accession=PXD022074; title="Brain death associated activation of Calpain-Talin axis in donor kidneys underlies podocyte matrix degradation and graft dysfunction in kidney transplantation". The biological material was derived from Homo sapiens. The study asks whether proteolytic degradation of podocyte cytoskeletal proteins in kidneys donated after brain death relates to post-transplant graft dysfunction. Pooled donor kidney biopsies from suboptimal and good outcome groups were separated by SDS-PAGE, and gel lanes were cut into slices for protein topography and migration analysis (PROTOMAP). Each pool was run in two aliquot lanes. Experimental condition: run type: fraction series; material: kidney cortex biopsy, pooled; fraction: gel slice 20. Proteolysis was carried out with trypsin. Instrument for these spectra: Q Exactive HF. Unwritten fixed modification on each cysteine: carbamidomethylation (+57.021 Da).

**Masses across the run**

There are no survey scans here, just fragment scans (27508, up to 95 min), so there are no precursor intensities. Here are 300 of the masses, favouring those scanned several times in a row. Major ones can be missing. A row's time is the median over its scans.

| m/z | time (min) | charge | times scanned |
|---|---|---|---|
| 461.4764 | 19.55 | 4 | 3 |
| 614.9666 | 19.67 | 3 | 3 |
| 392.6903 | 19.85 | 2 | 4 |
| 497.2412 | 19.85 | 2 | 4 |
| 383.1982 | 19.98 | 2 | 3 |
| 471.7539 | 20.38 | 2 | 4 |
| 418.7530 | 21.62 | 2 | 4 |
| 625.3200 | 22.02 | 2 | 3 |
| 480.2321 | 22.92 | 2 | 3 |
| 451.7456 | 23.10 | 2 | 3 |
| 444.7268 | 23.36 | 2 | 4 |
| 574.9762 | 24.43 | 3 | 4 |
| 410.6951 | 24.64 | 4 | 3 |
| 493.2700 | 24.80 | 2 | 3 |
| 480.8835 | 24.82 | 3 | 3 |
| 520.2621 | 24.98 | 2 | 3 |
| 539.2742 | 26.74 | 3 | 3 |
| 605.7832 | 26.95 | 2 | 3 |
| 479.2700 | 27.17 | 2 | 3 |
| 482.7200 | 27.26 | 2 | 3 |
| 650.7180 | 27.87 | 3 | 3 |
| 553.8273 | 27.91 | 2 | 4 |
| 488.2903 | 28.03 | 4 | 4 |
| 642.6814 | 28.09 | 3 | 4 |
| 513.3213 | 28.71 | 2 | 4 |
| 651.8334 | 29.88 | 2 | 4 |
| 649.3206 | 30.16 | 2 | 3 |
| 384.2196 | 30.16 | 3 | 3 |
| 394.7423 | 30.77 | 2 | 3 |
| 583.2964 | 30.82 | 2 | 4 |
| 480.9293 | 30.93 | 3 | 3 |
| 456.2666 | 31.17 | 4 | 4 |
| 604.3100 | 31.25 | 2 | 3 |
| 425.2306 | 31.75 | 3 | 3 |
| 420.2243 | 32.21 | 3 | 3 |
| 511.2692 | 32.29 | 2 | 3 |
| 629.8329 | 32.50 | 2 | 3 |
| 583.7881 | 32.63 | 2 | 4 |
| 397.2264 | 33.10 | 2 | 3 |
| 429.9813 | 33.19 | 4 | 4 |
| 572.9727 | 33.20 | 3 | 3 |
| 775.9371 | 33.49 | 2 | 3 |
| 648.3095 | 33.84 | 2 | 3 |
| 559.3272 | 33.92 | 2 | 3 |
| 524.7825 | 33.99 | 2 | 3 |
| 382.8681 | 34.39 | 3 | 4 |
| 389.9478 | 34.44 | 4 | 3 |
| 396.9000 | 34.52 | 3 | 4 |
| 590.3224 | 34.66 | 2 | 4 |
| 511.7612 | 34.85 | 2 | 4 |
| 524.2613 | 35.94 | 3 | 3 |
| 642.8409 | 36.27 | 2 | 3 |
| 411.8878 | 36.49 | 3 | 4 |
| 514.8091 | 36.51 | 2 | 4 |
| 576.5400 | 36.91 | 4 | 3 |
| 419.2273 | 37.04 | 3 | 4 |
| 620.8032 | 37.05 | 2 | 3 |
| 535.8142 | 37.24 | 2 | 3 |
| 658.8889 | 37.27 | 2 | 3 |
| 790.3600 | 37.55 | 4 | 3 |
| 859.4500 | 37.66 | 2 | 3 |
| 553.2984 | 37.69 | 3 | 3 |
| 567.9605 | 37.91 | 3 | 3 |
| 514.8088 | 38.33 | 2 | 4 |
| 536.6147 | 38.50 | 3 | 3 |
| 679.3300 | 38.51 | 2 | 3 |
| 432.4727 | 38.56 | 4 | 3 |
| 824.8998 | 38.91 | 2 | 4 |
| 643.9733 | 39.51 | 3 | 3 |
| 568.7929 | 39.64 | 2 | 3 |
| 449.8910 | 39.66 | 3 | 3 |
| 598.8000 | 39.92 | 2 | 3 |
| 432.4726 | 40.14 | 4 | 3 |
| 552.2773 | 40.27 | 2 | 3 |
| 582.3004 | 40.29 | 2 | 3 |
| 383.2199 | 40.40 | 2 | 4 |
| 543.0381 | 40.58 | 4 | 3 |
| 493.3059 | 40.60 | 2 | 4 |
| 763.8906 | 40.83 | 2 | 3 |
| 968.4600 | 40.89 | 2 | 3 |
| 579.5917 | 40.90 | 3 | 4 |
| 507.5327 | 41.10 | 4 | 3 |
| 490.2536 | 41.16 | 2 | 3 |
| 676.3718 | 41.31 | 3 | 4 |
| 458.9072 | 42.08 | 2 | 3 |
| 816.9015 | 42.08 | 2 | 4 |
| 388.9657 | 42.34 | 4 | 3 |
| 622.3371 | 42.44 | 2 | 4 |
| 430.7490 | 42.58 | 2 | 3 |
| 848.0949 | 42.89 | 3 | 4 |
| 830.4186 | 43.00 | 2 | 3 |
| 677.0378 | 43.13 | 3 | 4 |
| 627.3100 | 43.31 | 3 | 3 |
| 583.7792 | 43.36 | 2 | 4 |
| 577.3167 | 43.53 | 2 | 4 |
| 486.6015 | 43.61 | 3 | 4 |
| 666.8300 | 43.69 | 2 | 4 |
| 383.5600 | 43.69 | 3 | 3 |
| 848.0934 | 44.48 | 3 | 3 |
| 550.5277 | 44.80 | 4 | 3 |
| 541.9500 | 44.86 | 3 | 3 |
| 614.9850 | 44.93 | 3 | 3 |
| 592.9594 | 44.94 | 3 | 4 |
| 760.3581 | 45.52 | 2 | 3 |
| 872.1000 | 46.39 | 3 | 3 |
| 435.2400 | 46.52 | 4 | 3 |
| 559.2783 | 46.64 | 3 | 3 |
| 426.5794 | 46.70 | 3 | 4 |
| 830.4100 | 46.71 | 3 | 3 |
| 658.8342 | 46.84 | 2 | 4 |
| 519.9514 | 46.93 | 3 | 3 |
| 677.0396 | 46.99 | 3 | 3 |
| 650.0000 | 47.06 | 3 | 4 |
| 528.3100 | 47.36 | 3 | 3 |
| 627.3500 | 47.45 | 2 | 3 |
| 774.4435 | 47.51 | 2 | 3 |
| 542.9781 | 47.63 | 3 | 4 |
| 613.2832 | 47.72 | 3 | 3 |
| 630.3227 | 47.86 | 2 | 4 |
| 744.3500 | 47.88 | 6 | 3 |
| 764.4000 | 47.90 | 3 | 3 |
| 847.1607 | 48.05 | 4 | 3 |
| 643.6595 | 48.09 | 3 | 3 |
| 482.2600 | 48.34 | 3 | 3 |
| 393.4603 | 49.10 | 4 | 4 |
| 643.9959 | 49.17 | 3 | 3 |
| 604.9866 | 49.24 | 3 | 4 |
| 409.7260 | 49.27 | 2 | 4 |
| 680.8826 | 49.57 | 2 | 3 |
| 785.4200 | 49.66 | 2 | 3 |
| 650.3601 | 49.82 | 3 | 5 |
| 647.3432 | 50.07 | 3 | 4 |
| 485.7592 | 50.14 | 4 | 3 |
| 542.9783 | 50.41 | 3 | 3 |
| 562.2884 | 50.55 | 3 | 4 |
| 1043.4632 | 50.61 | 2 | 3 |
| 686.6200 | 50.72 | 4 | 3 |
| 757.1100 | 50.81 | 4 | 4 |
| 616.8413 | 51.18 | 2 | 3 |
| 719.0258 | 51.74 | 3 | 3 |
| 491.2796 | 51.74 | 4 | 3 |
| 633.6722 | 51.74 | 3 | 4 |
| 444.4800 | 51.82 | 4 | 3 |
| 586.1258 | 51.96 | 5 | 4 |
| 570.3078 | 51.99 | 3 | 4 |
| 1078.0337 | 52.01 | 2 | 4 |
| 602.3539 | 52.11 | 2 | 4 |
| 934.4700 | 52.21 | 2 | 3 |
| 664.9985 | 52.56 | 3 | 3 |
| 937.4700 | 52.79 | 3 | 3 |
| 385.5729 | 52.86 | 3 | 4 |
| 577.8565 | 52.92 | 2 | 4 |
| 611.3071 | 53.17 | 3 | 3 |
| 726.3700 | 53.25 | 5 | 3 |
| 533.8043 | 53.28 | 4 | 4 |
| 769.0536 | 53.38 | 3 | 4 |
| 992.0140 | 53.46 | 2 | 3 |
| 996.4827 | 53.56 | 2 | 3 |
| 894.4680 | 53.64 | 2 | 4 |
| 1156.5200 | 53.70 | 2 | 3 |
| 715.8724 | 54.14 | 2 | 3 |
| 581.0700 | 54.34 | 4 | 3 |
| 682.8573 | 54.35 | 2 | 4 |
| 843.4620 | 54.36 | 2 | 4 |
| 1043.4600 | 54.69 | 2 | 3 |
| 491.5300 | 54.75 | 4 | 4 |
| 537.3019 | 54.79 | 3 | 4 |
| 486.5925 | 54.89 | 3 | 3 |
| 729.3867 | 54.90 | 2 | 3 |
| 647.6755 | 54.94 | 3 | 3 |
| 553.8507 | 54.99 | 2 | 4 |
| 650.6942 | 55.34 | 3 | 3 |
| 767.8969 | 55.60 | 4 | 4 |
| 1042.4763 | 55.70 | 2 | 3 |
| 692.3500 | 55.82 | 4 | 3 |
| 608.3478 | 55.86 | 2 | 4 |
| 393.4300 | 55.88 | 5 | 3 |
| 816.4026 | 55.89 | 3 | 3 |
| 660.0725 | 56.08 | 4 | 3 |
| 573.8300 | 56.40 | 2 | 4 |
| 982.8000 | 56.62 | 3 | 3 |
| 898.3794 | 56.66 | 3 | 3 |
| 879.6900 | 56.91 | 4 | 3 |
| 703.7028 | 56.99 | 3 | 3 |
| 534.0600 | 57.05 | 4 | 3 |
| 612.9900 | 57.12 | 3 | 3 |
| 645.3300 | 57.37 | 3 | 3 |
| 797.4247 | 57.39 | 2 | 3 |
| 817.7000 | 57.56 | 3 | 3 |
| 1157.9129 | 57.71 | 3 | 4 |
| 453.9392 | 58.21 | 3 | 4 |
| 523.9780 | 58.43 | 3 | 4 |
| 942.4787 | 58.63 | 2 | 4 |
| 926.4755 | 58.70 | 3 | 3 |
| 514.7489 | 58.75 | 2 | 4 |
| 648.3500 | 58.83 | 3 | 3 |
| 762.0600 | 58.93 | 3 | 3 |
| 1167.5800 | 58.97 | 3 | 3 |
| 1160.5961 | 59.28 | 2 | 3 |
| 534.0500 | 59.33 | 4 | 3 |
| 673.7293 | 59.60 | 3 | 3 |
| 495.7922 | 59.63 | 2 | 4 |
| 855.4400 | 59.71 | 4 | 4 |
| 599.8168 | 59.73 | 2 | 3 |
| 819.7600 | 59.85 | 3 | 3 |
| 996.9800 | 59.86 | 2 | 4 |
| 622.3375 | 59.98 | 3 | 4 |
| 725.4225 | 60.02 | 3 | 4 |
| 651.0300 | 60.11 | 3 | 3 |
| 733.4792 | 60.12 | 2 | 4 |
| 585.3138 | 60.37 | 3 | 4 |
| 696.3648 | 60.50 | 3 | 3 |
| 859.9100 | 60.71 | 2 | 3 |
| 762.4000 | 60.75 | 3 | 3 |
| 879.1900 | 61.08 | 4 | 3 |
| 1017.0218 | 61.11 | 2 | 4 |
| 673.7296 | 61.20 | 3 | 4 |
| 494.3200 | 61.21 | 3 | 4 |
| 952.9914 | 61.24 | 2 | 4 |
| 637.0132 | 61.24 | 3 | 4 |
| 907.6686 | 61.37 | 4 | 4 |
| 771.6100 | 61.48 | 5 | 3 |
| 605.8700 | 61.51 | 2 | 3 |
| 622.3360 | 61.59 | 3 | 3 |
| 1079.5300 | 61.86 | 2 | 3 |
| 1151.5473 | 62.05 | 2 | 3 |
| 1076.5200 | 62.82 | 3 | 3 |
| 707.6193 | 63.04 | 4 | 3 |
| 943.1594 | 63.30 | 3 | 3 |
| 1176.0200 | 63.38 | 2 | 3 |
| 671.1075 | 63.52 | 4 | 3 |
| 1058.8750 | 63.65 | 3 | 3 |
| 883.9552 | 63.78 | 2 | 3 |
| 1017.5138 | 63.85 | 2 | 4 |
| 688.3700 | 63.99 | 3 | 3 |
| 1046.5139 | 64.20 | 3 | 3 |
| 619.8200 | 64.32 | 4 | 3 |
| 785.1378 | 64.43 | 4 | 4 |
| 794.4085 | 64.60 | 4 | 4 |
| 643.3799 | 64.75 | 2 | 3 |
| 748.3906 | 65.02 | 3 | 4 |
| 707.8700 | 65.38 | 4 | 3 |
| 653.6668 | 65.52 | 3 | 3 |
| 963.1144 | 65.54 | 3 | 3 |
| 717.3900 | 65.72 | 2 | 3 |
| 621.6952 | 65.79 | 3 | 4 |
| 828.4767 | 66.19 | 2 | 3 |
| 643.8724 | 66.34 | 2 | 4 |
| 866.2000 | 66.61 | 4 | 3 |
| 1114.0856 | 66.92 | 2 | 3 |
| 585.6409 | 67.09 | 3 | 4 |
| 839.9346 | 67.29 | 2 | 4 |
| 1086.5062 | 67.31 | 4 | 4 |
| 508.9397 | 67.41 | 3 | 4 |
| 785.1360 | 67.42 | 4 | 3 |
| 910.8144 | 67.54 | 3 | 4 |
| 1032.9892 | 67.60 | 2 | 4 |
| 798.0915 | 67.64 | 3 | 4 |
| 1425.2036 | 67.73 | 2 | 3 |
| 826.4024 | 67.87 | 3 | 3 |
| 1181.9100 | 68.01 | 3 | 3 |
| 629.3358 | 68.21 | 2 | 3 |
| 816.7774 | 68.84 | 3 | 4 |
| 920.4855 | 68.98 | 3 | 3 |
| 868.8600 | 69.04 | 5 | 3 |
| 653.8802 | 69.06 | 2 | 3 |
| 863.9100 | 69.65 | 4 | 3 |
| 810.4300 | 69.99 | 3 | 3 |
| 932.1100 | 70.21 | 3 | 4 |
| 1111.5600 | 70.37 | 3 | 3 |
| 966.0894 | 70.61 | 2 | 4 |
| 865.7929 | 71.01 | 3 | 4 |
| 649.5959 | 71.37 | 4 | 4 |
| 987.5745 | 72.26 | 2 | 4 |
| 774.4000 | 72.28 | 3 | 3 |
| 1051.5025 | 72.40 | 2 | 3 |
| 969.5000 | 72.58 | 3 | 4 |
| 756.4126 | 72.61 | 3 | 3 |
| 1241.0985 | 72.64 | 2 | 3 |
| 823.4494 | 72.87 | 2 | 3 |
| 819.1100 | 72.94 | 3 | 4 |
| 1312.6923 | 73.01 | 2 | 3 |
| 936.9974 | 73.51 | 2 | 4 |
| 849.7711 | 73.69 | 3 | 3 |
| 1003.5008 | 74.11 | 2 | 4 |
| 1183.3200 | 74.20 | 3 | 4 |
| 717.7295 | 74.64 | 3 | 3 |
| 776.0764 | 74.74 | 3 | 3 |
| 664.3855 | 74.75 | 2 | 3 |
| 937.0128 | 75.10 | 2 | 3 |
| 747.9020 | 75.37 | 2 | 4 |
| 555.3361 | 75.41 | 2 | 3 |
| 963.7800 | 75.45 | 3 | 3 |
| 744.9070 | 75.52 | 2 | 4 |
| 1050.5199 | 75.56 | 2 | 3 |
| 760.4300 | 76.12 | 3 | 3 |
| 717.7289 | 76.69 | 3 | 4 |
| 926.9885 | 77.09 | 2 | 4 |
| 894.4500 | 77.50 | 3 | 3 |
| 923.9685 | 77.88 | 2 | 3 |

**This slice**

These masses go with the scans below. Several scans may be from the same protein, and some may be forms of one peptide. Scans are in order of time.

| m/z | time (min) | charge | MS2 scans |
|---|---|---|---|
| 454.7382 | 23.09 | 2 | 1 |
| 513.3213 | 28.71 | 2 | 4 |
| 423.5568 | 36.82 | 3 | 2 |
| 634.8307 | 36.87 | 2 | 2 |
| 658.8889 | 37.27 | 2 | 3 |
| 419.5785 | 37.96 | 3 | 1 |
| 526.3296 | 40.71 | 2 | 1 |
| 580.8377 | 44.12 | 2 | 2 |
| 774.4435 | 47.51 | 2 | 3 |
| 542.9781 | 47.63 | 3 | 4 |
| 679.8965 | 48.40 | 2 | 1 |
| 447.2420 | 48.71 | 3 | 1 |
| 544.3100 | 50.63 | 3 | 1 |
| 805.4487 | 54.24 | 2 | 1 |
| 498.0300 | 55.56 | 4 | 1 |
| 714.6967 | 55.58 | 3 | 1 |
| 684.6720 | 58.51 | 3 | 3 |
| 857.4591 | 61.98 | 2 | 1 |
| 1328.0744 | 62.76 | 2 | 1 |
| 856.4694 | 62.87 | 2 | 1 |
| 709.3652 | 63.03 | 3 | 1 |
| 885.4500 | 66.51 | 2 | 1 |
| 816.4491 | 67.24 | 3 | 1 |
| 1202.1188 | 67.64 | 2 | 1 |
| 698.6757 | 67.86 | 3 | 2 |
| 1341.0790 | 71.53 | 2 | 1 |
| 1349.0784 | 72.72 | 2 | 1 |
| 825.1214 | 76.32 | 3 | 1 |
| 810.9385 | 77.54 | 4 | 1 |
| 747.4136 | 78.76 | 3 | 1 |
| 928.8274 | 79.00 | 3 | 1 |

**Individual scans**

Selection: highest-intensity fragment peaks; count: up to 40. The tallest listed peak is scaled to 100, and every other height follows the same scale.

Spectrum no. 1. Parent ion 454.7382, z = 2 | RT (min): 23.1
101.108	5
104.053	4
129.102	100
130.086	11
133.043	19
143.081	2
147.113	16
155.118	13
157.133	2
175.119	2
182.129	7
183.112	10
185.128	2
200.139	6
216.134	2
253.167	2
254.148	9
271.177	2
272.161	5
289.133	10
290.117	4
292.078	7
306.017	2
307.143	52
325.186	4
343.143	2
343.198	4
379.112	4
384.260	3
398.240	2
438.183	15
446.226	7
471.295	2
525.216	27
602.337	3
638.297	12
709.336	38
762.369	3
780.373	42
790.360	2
Peak labels:
  147.113 y_1
  307.143 y_2
  438.183 y_3
  525.216 y_4
  638.297 y_5
  709.336 y_6
  780.373 y_7
  200.139 b_2
  271.177 b_3
  384.260 b_4
  471.295 b_5
  602.337 b_6
  762.369 b_7
  129.102 y_1-H2O
  130.086 y_1-NH3
  289.133 y_2-H2O
  290.117 y_2-NH3
  182.129 b_2-H2O
  183.112 b_2-NH3
  253.167 b_3-H2O
  254.148 b_3-NH3
  101.108 a_1
  446.226 precursor-NH3^2+
  143.081 internal AA
  157.133 internal AL-CO
  185.128 internal AL
  272.161 internal ALS
  292.078 internal MC
  343.198 internal AALS
  379.112 internal SMC
  104.053 immonium M
  133.043 immonium C(cam)
Interpretation: KAALSMCK
Match confidence: secure, 99%
Other candidates: -

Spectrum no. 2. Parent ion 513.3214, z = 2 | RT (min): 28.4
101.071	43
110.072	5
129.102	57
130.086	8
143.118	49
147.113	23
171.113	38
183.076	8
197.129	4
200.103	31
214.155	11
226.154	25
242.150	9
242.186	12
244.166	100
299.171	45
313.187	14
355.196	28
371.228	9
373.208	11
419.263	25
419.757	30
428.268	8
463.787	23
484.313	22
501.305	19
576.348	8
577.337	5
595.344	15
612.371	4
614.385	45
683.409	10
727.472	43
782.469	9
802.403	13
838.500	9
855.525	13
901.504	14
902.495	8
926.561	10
Peak labels:
  147.113 y_1
  244.166 y_2
  373.208 y_3
  501.305 y_4
  614.385 y_5
  727.472 y_6
  855.525 y_7
  428.268 y_7^2+
  926.561 y_8
  463.787 y_8^2+
  171.113 b_2
  299.171 b_3
  782.469 b_7
  129.102 y_1-H2O
  130.086 y_1-NH3
  226.154 y_2-H2O
  355.196 y_3-H2O
  242.150 y_4-H2O^2+
  838.500 y_7-NH3
  419.263 y_7-H2O^2+
  419.757 y_7-NH3^2+
  143.118 a_2
  200.103 internal AQ
  242.186 internal LK
  313.187 internal AQI
  371.228 internal LKE
  484.313 internal ILKE
  101.071 immonium Q
Interpretation: VAQILKEPK
Match confidence: secure, 99%
Other candidates: -

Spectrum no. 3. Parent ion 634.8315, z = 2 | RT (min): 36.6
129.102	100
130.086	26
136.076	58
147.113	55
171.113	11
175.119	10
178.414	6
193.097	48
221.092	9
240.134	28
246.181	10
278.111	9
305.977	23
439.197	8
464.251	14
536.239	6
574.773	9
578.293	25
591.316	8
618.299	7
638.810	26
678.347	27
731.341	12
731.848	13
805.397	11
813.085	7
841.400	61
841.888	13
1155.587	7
Peak labels:
  147.113 y_1
  246.181 y_2
  464.251 y_4
  678.347 y_6
  841.400 y_7
  1155.587 y_10
  578.293 y_10^2+
  171.113 b_2
  591.316 b_5
  805.397 b_7
  129.102 y_1-H2O
  130.086 y_1-NH3
  136.076 immonium Y
Interpretation: IGEKYVDMSVK
Match confidence: secure, 99%
Other candidates: -

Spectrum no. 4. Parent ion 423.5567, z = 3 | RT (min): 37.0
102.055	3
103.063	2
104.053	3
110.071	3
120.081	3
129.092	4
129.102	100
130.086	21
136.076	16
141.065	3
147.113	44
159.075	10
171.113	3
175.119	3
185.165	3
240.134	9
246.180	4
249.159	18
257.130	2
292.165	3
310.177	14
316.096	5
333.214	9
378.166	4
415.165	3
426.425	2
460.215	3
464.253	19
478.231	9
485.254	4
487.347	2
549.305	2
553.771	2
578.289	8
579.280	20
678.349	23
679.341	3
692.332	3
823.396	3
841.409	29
Same neutral mass as scan 3, at another charge and at about the same time. Recurring here: scan 3's b_2, y_1, y_2, y_4, y_6, y_7 and y_10^2+.
Peak labels:
  147.113 y_1
  246.180 y_2
  333.214 y_3
  464.253 y_4
  579.280 y_5
  678.349 y_6
  841.409 y_7
  485.254 y_8^2+
  578.289 y_10^2+
  171.113 b_2
  129.102 y_1-H2O
  130.086 y_1-NH3
  823.396 y_7-H2O
  460.215 b_8-NH3^2+
  292.165 internal KY
  378.166 internal YVD
  478.231 internal GEKY
  102.055 immonium E
  104.053 immonium M
  136.076 immonium Y
Interpretation: IGEKYVDMSVK
Match confidence: secure, 99%
Other candidates: -

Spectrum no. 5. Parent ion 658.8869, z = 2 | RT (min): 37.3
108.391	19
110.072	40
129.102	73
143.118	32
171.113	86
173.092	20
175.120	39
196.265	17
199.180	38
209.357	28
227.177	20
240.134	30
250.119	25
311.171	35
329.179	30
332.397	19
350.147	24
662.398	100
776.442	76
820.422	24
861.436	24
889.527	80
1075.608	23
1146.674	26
Peak labels:
  175.120 y_1
  662.398 y_5
  776.442 y_6
  889.527 y_7
  1146.674 y_10
  171.113 b_2
  329.179 b_4
  311.171 b_4-H2O
  143.118 a_2
Interpretation: VAASVLNPYVKR
Match confidence: secure, 99%
Other candidates: -

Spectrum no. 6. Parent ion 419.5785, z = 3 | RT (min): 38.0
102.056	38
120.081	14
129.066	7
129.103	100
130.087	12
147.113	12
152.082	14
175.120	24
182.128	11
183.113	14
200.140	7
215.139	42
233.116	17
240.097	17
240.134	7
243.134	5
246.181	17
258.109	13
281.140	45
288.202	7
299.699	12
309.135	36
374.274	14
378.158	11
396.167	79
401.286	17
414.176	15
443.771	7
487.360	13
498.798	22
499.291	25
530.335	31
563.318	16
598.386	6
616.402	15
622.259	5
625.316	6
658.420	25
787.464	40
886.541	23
Peak labels:
  175.120 y_1
  288.202 y_2
  401.286 y_3
  530.335 y_4
  658.420 y_5
  787.464 y_6
  886.541 y_7
  443.771 y_7^2+
  243.134 b_2
  498.798 y_8-H2O^2+
  499.291 y_8-NH3^2+
  563.318 y_9-H2O^2+
  215.139 a_2
  102.056 immonium E
Interpretation: LEQVEKELLR
Match confidence: secure, 99%
Other candidates: -

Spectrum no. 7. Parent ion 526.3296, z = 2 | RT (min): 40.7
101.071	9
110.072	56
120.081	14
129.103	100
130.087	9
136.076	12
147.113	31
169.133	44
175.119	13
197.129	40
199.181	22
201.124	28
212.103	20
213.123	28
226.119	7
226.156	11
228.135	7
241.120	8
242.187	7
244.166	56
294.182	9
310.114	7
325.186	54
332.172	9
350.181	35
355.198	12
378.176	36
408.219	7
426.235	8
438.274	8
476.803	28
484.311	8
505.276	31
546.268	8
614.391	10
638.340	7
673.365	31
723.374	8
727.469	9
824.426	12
Against scan 2, the neutral mass is about 26.02 Da heavier. Shared peaks include scan 2's y_1, y_2, y_5 and y_6. Moved by the same mass: that scan's b_2 to 197.129, b_3 to 325.186.
Peak labels:
  147.113 y_1
  244.166 y_2
  614.391 y_5
  727.469 y_6
  197.129 b_2
  325.186 b_3
  438.274 b_4
  129.103 y_1-H2O
  130.087 y_1-NH3
  226.156 y_2-H2O
  355.198 y_3-H2O
  169.133 a_2
  484.311 internal ILKE
  101.071 immonium Q
Interpretation: [Delta:H(2)C(2)]-VAQILKEPK
Match confidence: favoured, 80%
Other candidates: -

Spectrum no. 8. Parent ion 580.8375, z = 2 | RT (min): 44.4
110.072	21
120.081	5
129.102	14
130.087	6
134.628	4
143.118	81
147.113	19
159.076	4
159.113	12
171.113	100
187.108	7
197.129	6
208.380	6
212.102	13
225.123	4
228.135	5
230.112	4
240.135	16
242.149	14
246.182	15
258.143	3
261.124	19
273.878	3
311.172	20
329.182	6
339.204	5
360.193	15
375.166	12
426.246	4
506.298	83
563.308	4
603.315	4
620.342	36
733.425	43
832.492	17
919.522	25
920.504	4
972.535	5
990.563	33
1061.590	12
Relative to scan 5, the neutral mass is about 156.10 Da lighter. The peaks in common include scan 5's b_2 and b_4. Shifted by that mass: scan 5's y_5 to 506.298 (y_4 here), y_6 to 620.342 (y_5 here), y_7 to 733.425 (y_6 here), y_10 to 990.563 (y_9 here).
Peak labels:
  147.113 y_1
  246.182 y_2
  506.298 y_4
  620.342 y_5
  733.425 y_6
  832.492 y_7
  919.522 y_8
  990.563 y_9
  1061.590 y_10
  171.113 b_2
  242.149 b_3
  329.182 b_4
  129.102 y_1-H2O
  130.087 y_1-NH3
  603.315 y_5-NH3
  311.172 b_4-H2O
  143.118 a_2
  159.076 internal AS
  159.113 internal SV-CO
  187.108 internal SV
  212.102 internal NP
  228.135 internal LN
  230.112 internal AAS
  240.135 internal ASV-H2O
  258.143 internal ASV
  261.124 internal PY
  360.193 internal PYV
  375.166 internal NPY
Interpretation: VAASVLNPYVK
Match confidence: secure, 99%
Other candidates: -

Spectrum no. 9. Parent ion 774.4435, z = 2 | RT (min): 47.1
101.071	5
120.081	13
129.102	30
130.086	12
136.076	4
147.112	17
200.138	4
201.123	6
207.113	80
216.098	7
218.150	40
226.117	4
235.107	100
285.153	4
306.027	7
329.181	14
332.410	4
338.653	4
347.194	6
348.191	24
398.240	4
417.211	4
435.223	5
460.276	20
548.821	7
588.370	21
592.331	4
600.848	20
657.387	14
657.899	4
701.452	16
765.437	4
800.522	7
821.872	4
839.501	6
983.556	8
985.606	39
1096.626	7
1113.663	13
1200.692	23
Peak labels:
  147.112 y_1
  218.150 y_2
  347.194 y_3
  460.276 y_4
  588.370 y_5
  701.452 y_6
  800.522 y_7
  985.606 y_9
  1113.663 y_10
  1200.692 y_11
  600.848 y_11^2+
  657.387 y_12^2+
  235.107 b_2
  348.191 b_3
  435.223 b_4
  129.102 y_1-H2O
  130.086 y_1-NH3
  200.138 y_2-H2O
  201.123 y_2-NH3
  329.181 y_3-H2O
  1096.626 y_10-NH3
  548.821 y_10-NH3^2+
  592.331 y_11-NH3^2+
  417.211 b_4-H2O
  207.113 a_2
  765.437 precursor-H2O^2+
  216.098 internal SQ
  285.153 internal GQV
  398.240 internal GQVL
  101.071 immonium Q
  120.081 immonium F
Interpretation: SFLSQGQVLKLEAK
Match confidence: secure, 99%
Other candidates: -

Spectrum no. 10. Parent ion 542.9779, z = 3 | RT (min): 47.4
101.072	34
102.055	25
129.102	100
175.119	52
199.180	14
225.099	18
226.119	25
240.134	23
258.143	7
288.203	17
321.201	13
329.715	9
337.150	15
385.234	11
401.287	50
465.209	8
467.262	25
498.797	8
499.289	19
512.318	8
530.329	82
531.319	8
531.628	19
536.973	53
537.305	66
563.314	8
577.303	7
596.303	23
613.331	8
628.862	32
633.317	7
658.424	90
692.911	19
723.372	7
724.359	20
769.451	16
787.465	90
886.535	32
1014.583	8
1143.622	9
Relative to scan 6, this peptide measures about 370.20 Da heavier. Recurring here: that scan's y_1, y_2, y_3, y_4, y_5, y_6 and y_7. Moved by the same mass, divided by the ion's charge: that scan's b_2 to 613.331 (b_5 here), y_7^2+ to 628.862 (y_10^2+ here).
Peak labels:
  175.119 y_1
  288.203 y_2
  401.287 y_3
  530.329 y_4
  658.424 y_5
  329.715 y_5^2+
  787.465 y_6
  886.535 y_7
  1014.583 y_8
  628.862 y_10^2+
  692.911 y_11^2+
  613.331 b_5
  512.318 y_4-H2O
  321.201 y_5-NH3^2+
  769.451 y_6-H2O
  385.234 y_6-H2O^2+
  498.797 y_8-H2O^2+
  499.289 y_8-NH3^2+
  563.314 y_9-H2O^2+
  225.099 b_2-H2O
  467.262 b_4-NH3
  596.303 b_5-NH3
  723.372 b_6-H2O
  724.359 b_6-NH3
  101.072 a_1
  536.973 precursor-H2O^3+
  537.305 precursor-NH3^3+
  240.134 internal EK-H2O
  258.143 internal EK
  102.055 immonium E
Interpretation: QNKLEQVEKELLR
Match confidence: secure, 99%
Other candidates: -

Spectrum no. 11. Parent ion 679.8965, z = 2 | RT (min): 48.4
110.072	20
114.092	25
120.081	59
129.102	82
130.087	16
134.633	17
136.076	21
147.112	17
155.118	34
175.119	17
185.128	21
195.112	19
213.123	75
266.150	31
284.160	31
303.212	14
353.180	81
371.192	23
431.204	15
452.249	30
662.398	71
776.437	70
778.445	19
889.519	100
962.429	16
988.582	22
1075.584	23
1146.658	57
Compared with scan 5, the neutral mass is about 42.02 Da heavier. The peaks in common include scan 5's y_1, y_5, y_6, y_7 and y_10. Shifted by that mass: that scan's b_4 to 371.192.
Peak labels:
  175.119 y_1
  303.212 y_2
  662.398 y_5
  776.437 y_6
  889.519 y_7
  988.582 y_8
  1146.658 y_10
  213.123 b_2
  284.160 b_3
  371.192 b_4
  195.112 b_2-H2O
  266.150 b_3-H2O
  353.180 b_4-H2O
  452.249 b_5-H2O
  114.092 a_1
  185.128 a_2
  136.076 immonium Y
Interpretation: [Acetyl]-VAASVLNPYVKR
Match confidence: probable, 85%
Other candidates: -

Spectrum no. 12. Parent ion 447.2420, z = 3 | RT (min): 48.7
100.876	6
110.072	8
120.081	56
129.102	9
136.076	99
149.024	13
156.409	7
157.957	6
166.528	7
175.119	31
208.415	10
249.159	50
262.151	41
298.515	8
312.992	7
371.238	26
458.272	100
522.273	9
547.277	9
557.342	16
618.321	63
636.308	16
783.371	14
Peak labels:
  175.119 y_1
  371.238 y_3
  458.272 y_4
  557.342 y_5
  522.273 b_5
  636.308 b_6
  783.371 b_7
  110.072 immonium H
  120.081 immonium F
Interpretation: N[Deamidated]VHGINFVSPVR
Match confidence: favoured, 70%
Other candidates: NVHGIN[Deamidated]FVSPVR [outside chance, 25%]
Localization is not certain.

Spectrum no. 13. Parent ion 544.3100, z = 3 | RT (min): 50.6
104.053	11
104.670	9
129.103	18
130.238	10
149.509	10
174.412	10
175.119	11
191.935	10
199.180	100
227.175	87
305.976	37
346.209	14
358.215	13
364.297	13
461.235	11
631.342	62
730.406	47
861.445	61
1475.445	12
Peak labels:
  346.209 y_4
  461.235 y_5
  631.342 y_7
  730.406 y_8
  861.445 y_9
  129.103 y_1-H2O
  358.215 internal ILM
  104.053 immonium M
Interpretation: KQMRILMVGLDAAGK
Match confidence: probable, 90%
Other candidates: -

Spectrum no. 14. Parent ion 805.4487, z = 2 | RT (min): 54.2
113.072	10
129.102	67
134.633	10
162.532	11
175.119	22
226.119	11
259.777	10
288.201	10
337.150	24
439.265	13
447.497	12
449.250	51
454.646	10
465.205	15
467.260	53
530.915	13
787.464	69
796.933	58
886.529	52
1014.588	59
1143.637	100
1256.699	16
Against scan 10, the neutral mass is about 17.03 Da lighter. Recurring here: that scan's y_1, y_2, y_6, y_7 and y_8.
Peak labels:
  175.119 y_1
  288.201 y_2
  787.464 y_6
  886.529 y_7
  1014.588 y_8
  1143.637 y_9
  1256.699 y_10
  467.260 b_4
  337.150 b_3-NH3
  449.250 b_4-H2O
  439.265 a_4
  796.933 precursor-NH3^2+
Interpretation: [Gln->pyro-Glu]-QNKLEQVEKELLR
Match confidence: secure, 99%
Other candidates: -

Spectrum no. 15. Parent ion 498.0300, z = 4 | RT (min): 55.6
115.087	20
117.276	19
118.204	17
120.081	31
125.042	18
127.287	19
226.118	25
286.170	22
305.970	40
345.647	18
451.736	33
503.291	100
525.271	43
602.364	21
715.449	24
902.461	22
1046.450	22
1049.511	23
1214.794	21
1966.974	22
Peak labels:
  503.291 y_5
  602.364 y_6
  715.449 y_7
  902.461 b_7
  451.736 b_7^2+
  525.271 b_8^2+
  286.170 b_2-H2O
  226.118 internal PQ
  120.081 immonium F
Interpretation: FRHNIAYFPQIVSVAAR
Match confidence: probable, 90%
Other candidates: -

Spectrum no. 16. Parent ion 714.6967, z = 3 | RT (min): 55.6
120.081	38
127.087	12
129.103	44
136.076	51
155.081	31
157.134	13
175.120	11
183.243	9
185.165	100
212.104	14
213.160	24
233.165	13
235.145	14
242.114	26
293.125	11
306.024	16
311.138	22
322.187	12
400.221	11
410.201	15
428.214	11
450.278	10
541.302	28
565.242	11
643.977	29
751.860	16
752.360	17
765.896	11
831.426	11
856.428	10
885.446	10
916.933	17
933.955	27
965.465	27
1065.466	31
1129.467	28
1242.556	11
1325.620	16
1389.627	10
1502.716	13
Peak labels:
  175.120 y_1
  322.187 y_2
  450.278 y_3
  1129.467 y_8
  565.242 y_8^2+
  1242.556 y_9
  1389.627 y_10
  1502.716 y_11
  751.860 y_11^2+
  916.933 y_15^2+
  965.465 y_16^2+
  643.977 y_16^3+
  213.160 b_2
  541.302 b_6
  185.165 a_2
  127.087 internal PG-CO
  155.081 internal PG
  242.114 internal PGS
  428.214 internal PGSSV
  120.081 immonium F
  752.360 y_11^2+ 13C
Interpretation: VLPGSSVLFLCDM[Oxidation]QEKFR
Match confidence: secure, 99%
Other candidates: -

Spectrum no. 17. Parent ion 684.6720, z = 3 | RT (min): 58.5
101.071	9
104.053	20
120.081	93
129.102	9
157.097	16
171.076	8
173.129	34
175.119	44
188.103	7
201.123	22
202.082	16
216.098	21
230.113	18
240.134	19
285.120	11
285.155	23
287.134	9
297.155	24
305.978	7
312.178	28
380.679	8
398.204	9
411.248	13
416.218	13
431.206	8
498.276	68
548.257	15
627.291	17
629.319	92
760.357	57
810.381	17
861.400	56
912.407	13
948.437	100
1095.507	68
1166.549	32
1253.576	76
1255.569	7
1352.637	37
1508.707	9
Peak labels:
  175.119 y_1
  312.178 y_2
  411.248 y_3
  498.276 y_4
  629.319 y_5
  760.357 y_6
  380.679 y_6^2+
  861.400 y_7
  431.206 y_7^2+
  948.437 y_8
  1095.507 y_9
  548.257 y_9^2+
  1166.549 y_10
  1253.576 y_11
  627.291 y_11^2+
  1352.637 y_12
  201.123 b_2
  416.218 b_4
  810.381 y_15-NH3^2+
  297.155 b_3-H2O
  398.204 b_4-H2O
  173.129 a_2
  129.102 internal GV-CO
  157.097 internal GV
  188.103 internal NT-CO
  202.082 internal SN
  216.098 internal NT
  230.113 internal TQ
  285.155 internal QGV
  287.134 internal TQG
  101.071 immonium Q
  104.053 immonium M
  120.081 immonium F
Interpretation: LSNTQGVVSAFSTMMSVHR
Match confidence: secure, 99%
Other candidates: -

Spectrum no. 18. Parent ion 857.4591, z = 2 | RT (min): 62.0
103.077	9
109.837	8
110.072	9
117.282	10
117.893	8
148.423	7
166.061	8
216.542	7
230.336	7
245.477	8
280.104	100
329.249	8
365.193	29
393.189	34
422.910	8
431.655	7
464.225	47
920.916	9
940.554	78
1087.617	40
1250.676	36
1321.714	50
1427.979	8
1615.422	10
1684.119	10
Peak labels:
  940.554 y_9
  1087.617 y_10
  1250.676 y_11
  1321.714 y_12
  166.061 b_1
  280.104 b_2
  393.189 b_3
  464.225 b_4
  365.193 a_3
  110.072 immonium H
Interpretation: [Formyl]-HNIAYFPQIVSVAAR
Match confidence: uncertain, 40%
Other candidates: -

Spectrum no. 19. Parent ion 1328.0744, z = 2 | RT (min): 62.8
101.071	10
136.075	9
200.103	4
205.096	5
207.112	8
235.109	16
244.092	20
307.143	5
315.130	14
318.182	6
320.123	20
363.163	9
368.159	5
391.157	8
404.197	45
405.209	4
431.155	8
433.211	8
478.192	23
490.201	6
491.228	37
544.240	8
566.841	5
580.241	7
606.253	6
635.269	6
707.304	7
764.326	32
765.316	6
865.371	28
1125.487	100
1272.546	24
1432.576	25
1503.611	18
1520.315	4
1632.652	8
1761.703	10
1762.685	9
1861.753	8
Peak labels:
  307.143 y_2
  404.197 y_3
  491.228 y_4
  606.253 y_5
  707.304 y_6
  764.326 y_7
  865.371 y_8
  1125.487 y_10
  1272.546 y_11
  1432.576 y_12
  1503.611 y_13
  1632.652 y_14
  1761.703 y_15
  235.109 b_2
  363.163 b_3
  478.192 b_4
  207.112 a_2
  200.103 internal AQ
  205.096 internal FG
  244.092 internal QD
  315.130 internal AQD
  318.182 internal FGL
  320.123 internal DFG
  391.157 internal QDF
  635.269 internal PYTGTD
  101.071 immonium Q
  136.075 immonium Y
Interpretation: YAQDFGLVEEACFPYTGTDSPCK
Match confidence: secure, 99%
Other candidates: -

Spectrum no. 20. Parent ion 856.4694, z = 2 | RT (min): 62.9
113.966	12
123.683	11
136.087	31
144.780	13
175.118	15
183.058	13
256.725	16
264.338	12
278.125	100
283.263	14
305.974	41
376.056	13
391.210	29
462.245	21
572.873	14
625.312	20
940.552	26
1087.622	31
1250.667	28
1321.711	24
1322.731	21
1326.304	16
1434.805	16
Peak labels:
  175.118 y_1
  940.552 y_9
  1087.622 y_10
  1250.667 y_11
  1321.711 y_12
  1434.805 y_13
  278.125 b_2
  391.210 b_3
  462.245 b_4
  625.312 b_5
  136.087 a_1
Interpretation: [Delta:H(2)C(2)]-HNIAYFPQIVSVAAR
Match confidence: outside chance, 35%
Other candidates: -

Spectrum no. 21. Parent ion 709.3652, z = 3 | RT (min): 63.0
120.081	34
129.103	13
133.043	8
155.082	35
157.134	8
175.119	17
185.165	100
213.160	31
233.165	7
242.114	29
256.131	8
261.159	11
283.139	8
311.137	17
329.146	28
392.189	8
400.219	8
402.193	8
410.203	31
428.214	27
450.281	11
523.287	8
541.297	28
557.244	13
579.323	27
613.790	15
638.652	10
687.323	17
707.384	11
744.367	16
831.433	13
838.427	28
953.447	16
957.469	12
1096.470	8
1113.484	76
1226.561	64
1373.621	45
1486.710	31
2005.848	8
Against scan 16, the neutral mass is about 15.99 Da lighter. Shared peaks include that scan's b_2, b_6, y_1 and y_3. Shifted by that mass, divided by the ion's charge: that scan's y_8 to 1113.484, y_8^2+ to 557.244, y_9 to 1226.561, y_10 to 1373.621, y_11 to 1486.710.
Peak labels:
  175.119 y_1
  450.281 y_3
  579.323 y_4
  707.384 y_5
  838.427 y_6
  953.447 y_7
  1113.484 y_8
  557.244 y_8^2+
  1226.561 y_9
  613.790 y_9^2+
  1373.621 y_10
  687.323 y_10^2+
  1486.710 y_11
  957.469 y_16^2+
  213.160 b_2
  541.297 b_6
  1096.470 y_8-NH3
  523.287 b_6-H2O
  185.165 a_2
  155.082 internal PG
  233.165 internal LF-CO
  242.114 internal PGS
  261.159 internal LF
  329.146 internal PGSS
  428.214 internal PGSSV
  120.081 immonium F
  133.043 immonium C(cam)
Interpretation: VLPGSSVLFLCDMQEKFR
Match confidence: secure, 99%
Other candidates: -

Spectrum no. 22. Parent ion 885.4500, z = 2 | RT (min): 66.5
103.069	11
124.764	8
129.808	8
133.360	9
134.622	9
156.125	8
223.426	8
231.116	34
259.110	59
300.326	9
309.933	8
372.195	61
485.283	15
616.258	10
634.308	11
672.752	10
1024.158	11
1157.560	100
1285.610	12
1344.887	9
Peak labels:
  1157.560 y_11
  1285.610 y_12
  259.110 b_2
  372.195 b_3
  485.283 b_4
  634.308 y_12-H2O^2+
  231.116 a_2
Interpretation: [Delta:H(2)C(2)]-TMLLQPAGSLGSYSYR
Match confidence: outside chance, 35%
Other candidates: -

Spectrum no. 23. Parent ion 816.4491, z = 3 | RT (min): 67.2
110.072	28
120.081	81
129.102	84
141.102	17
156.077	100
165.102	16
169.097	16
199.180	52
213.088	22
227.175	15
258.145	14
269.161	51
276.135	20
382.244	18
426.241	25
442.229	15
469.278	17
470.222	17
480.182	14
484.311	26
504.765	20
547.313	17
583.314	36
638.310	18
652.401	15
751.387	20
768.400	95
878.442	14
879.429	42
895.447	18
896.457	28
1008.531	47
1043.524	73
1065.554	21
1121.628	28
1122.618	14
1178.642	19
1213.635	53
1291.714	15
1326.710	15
Peak labels:
  156.077 y_1
  269.161 y_2
  382.244 y_3
  469.278 y_4
  583.314 y_5
  768.400 y_7
  896.457 y_8
  1043.524 y_9
  1213.635 y_11
  1326.710 y_12
  227.175 b_2
  484.311 b_4
  652.401 b_6
  1008.531 b_10
  504.765 b_10^2+
  1121.628 b_11
  1291.714 b_13
  878.442 y_8-H2O
  879.429 y_8-NH3
  199.180 a_2
  141.102 internal PA-CO
  169.097 internal PA
  213.088 internal PD
  258.145 internal KE
  276.135 internal FQ
  470.222 internal PDSGL
  110.072 immonium H
  120.081 immonium F
Interpretation: LIKEPAPDSGLLGLFQGQNSLLH
Match confidence: secure, 99%
Other candidates: -

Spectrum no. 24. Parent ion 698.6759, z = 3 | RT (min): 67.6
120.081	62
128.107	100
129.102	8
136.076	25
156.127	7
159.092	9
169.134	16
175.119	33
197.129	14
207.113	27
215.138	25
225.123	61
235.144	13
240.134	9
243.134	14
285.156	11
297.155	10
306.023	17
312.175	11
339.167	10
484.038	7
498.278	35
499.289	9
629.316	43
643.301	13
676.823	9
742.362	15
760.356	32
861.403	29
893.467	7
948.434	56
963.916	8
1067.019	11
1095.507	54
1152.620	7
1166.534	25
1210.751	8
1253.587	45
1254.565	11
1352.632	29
Compared with scan 17, this peptide measures about 42.01 Da heavier. Shared peaks include scan 17's y_5, y_6, y_7, y_8, y_9, y_10, y_11 and y_12. Shifted by that mass: that scan's b_2 to 243.134.
Peak labels:
  175.119 y_1
  312.175 y_2
  498.278 y_4
  629.316 y_5
  760.356 y_6
  861.403 y_7
  948.434 y_8
  1095.507 y_9
  1166.534 y_10
  1253.587 y_11
  1352.632 y_12
  676.823 y_12^2+
  243.134 b_2
  643.301 b_6
  742.362 b_7
  225.123 b_2-H2O
  339.167 b_3-H2O
  128.107 a_1
  215.138 a_2
  285.156 internal QGV
  120.081 immonium F
Interpretation: [Acetyl]-LSNTQGVVSAFSTMMSVHR
Match confidence: probable, 90%
Other candidates: -

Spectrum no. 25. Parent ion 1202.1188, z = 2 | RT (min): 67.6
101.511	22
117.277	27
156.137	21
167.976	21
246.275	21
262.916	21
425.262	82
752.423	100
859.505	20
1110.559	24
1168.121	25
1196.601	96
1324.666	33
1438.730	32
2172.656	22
Peak labels:
  425.262 y_3
  752.423 y_6
  1196.601 y_10
  1324.666 y_11
Interpretation: VDYTLSSSLLQSVEEPMVHLR
Match confidence: uncertain, 60%
Other candidates: -

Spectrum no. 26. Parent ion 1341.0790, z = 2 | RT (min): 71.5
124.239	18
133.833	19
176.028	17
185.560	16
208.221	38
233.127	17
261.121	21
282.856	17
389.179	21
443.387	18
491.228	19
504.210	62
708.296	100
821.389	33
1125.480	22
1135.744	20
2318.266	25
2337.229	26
Peak labels:
  491.228 y_4
  1125.480 y_10
  261.121 b_2
  389.179 b_3
  504.210 b_4
  708.296 b_6
  821.389 b_7
  233.127 a_2
Interpretation: [Delta:H(2)C(2)]-YAQDFGLVEEACFPYTGTDSPCK
Match confidence: uncertain, 40%
Other candidates: -

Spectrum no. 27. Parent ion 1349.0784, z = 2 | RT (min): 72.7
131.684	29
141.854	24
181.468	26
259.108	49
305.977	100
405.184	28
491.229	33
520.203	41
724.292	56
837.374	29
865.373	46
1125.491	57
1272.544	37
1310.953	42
Peak labels:
  491.229 y_4
  865.373 y_8
  1125.491 y_10
  1272.544 y_11
  405.184 b_3
  520.203 b_4
  724.292 b_6
  837.374 b_7
  259.108 b_2-H2O
Interpretation: [Acetyl]-YAQDFGLVEEACFPYTGTDSPCK
Match confidence: uncertain, 40%
Other candidates: -

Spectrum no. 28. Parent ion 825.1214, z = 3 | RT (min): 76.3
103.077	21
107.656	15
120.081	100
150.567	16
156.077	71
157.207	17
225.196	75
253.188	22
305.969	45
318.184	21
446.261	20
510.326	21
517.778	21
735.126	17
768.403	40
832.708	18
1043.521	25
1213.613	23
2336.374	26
Peak labels:
  156.077 y_1
  768.403 y_7
  1043.521 y_9
  1213.613 y_11
  253.188 b_2
  510.326 b_4
  517.778 b_10^2+
  225.196 a_2
  120.081 immonium F
Interpretation: [Delta:H(2)C(2)]-LIKEPAPDSGLLGLFQGQNSLLH
Match confidence: uncertain, 40%
Other candidates: -

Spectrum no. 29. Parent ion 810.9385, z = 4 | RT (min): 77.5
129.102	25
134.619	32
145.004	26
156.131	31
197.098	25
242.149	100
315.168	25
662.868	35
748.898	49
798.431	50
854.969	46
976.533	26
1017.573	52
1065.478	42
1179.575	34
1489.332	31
Peak labels:
  1017.573 y_8
  662.868 y_11^2+
  748.898 y_13^2+
  798.431 y_14^2+
  854.969 y_15^2+
  1065.478 b_11
  129.102 y_1-H2O
  242.149 internal LQ
Interpretation: QSGAFLSTSEGLILQLVGDAVHPQFKEIQK
Match confidence: uncertain, 60%
Other candidates: -

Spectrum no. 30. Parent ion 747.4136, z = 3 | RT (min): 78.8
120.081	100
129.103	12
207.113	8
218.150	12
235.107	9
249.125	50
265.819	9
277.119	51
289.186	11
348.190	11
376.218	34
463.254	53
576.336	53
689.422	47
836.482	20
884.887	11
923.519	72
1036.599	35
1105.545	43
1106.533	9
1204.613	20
Peak labels:
  218.150 y_2
  289.186 y_3
  376.218 y_4
  463.254 y_5
  576.336 y_6
  689.422 y_7
  836.482 y_8
  923.519 y_9
  1036.599 y_10
  277.119 b_2
  1105.545 b_11
  1204.613 b_12
  129.103 y_1-H2O
  249.125 a_2
  207.113 internal SF-CO
  235.107 internal SF
  348.190 internal LSF
  120.081 immonium F
Interpretation: FESGDVKATVAVLSFILSSAAK
Match confidence: secure, 99%
Other candidates: -

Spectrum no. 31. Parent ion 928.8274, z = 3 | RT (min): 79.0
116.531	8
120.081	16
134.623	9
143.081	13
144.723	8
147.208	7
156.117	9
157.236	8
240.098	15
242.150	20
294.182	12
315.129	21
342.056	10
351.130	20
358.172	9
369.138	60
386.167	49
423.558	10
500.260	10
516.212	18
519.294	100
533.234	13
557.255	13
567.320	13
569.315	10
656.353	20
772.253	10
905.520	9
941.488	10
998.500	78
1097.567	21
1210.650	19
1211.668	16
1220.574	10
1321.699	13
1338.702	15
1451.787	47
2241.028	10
Peak labels:
  294.182 y_2
  519.294 y_4
  656.353 y_5
  941.488 y_8
  998.500 y_9
  1097.567 y_10
  1210.650 y_11
  1338.702 y_12
  1451.787 y_13
  315.129 b_3
  386.167 b_4
  533.234 b_5
  1220.574 b_12
  1321.699 y_12-NH3
  240.098 b_2-H2O
  369.138 b_4-NH3
  516.212 b_5-NH3
  143.081 a_1
  358.172 a_4
  242.150 internal LQ
  120.081 immonium F
Interpretation: [Acetyl]-QSGAFLSTSEGLILQLVGDAVHPQFK
Match confidence: probable, 90%
Other candidates: -

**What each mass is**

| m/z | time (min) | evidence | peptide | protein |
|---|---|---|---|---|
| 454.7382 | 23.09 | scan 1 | KAALSMCK | PTGDS |
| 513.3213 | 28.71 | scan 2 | VAQILKEPK | ATP5PO |
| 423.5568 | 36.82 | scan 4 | IGEKYVDMSVK | ATP5PO |
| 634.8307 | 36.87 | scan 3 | IGEKYVDMSVK | ATP5PO |
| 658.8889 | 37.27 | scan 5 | VAASVLNPYVKR | ATP5PO |
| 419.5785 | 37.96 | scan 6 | LEQVEKELLR | ATP5PO |
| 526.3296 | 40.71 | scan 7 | [Delta:H(2)C(2)]-VAQILKEPK (uncertain) | ATP5PO, if the peptide is right |
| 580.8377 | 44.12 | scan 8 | VAASVLNPYVK | ATP5PO |
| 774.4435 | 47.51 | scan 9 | SFLSQGQVLKLEAK | ATP5PO |
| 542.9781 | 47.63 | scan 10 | QNKLEQVEKELLR | ATP5PO |
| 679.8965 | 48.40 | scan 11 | [Acetyl]-VAASVLNPYVKR | ATP5PO |
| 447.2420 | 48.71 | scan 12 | N[Deamidated]VHGINFVSPVR (site uncertain) | CTSC |
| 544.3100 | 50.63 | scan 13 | KQMRILMVGLDAAGK | ARF5 (or a close relative) |
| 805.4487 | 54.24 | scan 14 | [Gln->pyro-Glu]-QNKLEQVEKELLR | ATP5PO |
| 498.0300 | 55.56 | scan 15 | FRHNIAYFPQIVSVAAR | ISOC2 |
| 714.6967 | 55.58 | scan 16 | VLPGSSVLFLCDM[Oxidation]QEKFR | ISOC2 |
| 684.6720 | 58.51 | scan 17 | LSNTQGVVSAFSTMMSVHR | ATP5PO |
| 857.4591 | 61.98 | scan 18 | [Formyl]-HNIAYFPQIVSVAAR (only a guess) | ISOC2, if the peptide is right |
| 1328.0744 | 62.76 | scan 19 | YAQDFGLVEEACFPYTGTDSPCK | CTSC |
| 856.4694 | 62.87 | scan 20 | [Delta:H(2)C(2)]-HNIAYFPQIVSVAAR (only a guess) | ISOC2, if the peptide is right |
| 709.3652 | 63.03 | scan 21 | VLPGSSVLFLCDMQEKFR | ISOC2 |
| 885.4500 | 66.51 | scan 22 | [Delta:H(2)C(2)]-TMLLQPAGSLGSYSYR (only a guess) | PTGDS, if the peptide is right |
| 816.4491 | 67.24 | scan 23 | LIKEPAPDSGLLGLFQGQNSLLH | ISOC2 |
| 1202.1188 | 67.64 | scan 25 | VDYTLSSSLLQSVEEPMVHLR (uncertain) | COMMD4, if the peptide is right |
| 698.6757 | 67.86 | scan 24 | [Acetyl]-LSNTQGVVSAFSTMMSVHR | ATP5PO |
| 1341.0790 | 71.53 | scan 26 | [Delta:H(2)C(2)]-YAQDFGLVEEACFPYTGTDSPCK (only a guess) | CTSC, if the peptide is right |
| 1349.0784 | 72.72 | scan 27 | [Acetyl]-YAQDFGLVEEACFPYTGTDSPCK (only a guess) | CTSC, if the peptide is right |
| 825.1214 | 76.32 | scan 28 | [Delta:H(2)C(2)]-LIKEPAPDSGLLGLFQGQNSLLH (only a guess) | ISOC2, if the peptide is right |
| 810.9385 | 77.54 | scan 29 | QSGAFLSTSEGLILQLVGDAVHPQFKEIQK (uncertain) | ISOC2, if the peptide is right |
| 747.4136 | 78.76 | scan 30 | FESGDVKATVAVLSFILSSAAK | COMMD4 |
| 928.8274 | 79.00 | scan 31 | [Acetyl]-QSGAFLSTSEGLILQLVGDAVHPQFK | ISOC2 |

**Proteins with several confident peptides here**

- Scans 2, 3, 4, 5, 6, 8, 9, 10, 11, 14, 17 and 24: 8 peptides of ATP synthase peripheral stalk subunit OSCP, mitochondrial (ATP5PO, P48047). These scans cover residues 52-85, 118-136, 163-176 and 189-199 of its 213 residues. Scan 7 may belong here too.
- Scans 12 and 19: 2 peptides of Dipeptidyl peptidase 1 (CTSC, P53634). These scans cover residues 239-250 and 310-332 of its 463 residues. Scans 26 and 27 may belong here too.
- Scans 15, 16, 21, 23 and 31: 4 peptides of Isochorismatase domain-containing protein 2 (ISOC2, Q96AB3). These scans cover residues 11-43, 153-178 and 183-205 of its 205 residues. Scans 18, 20, 28 and 29 may belong here too.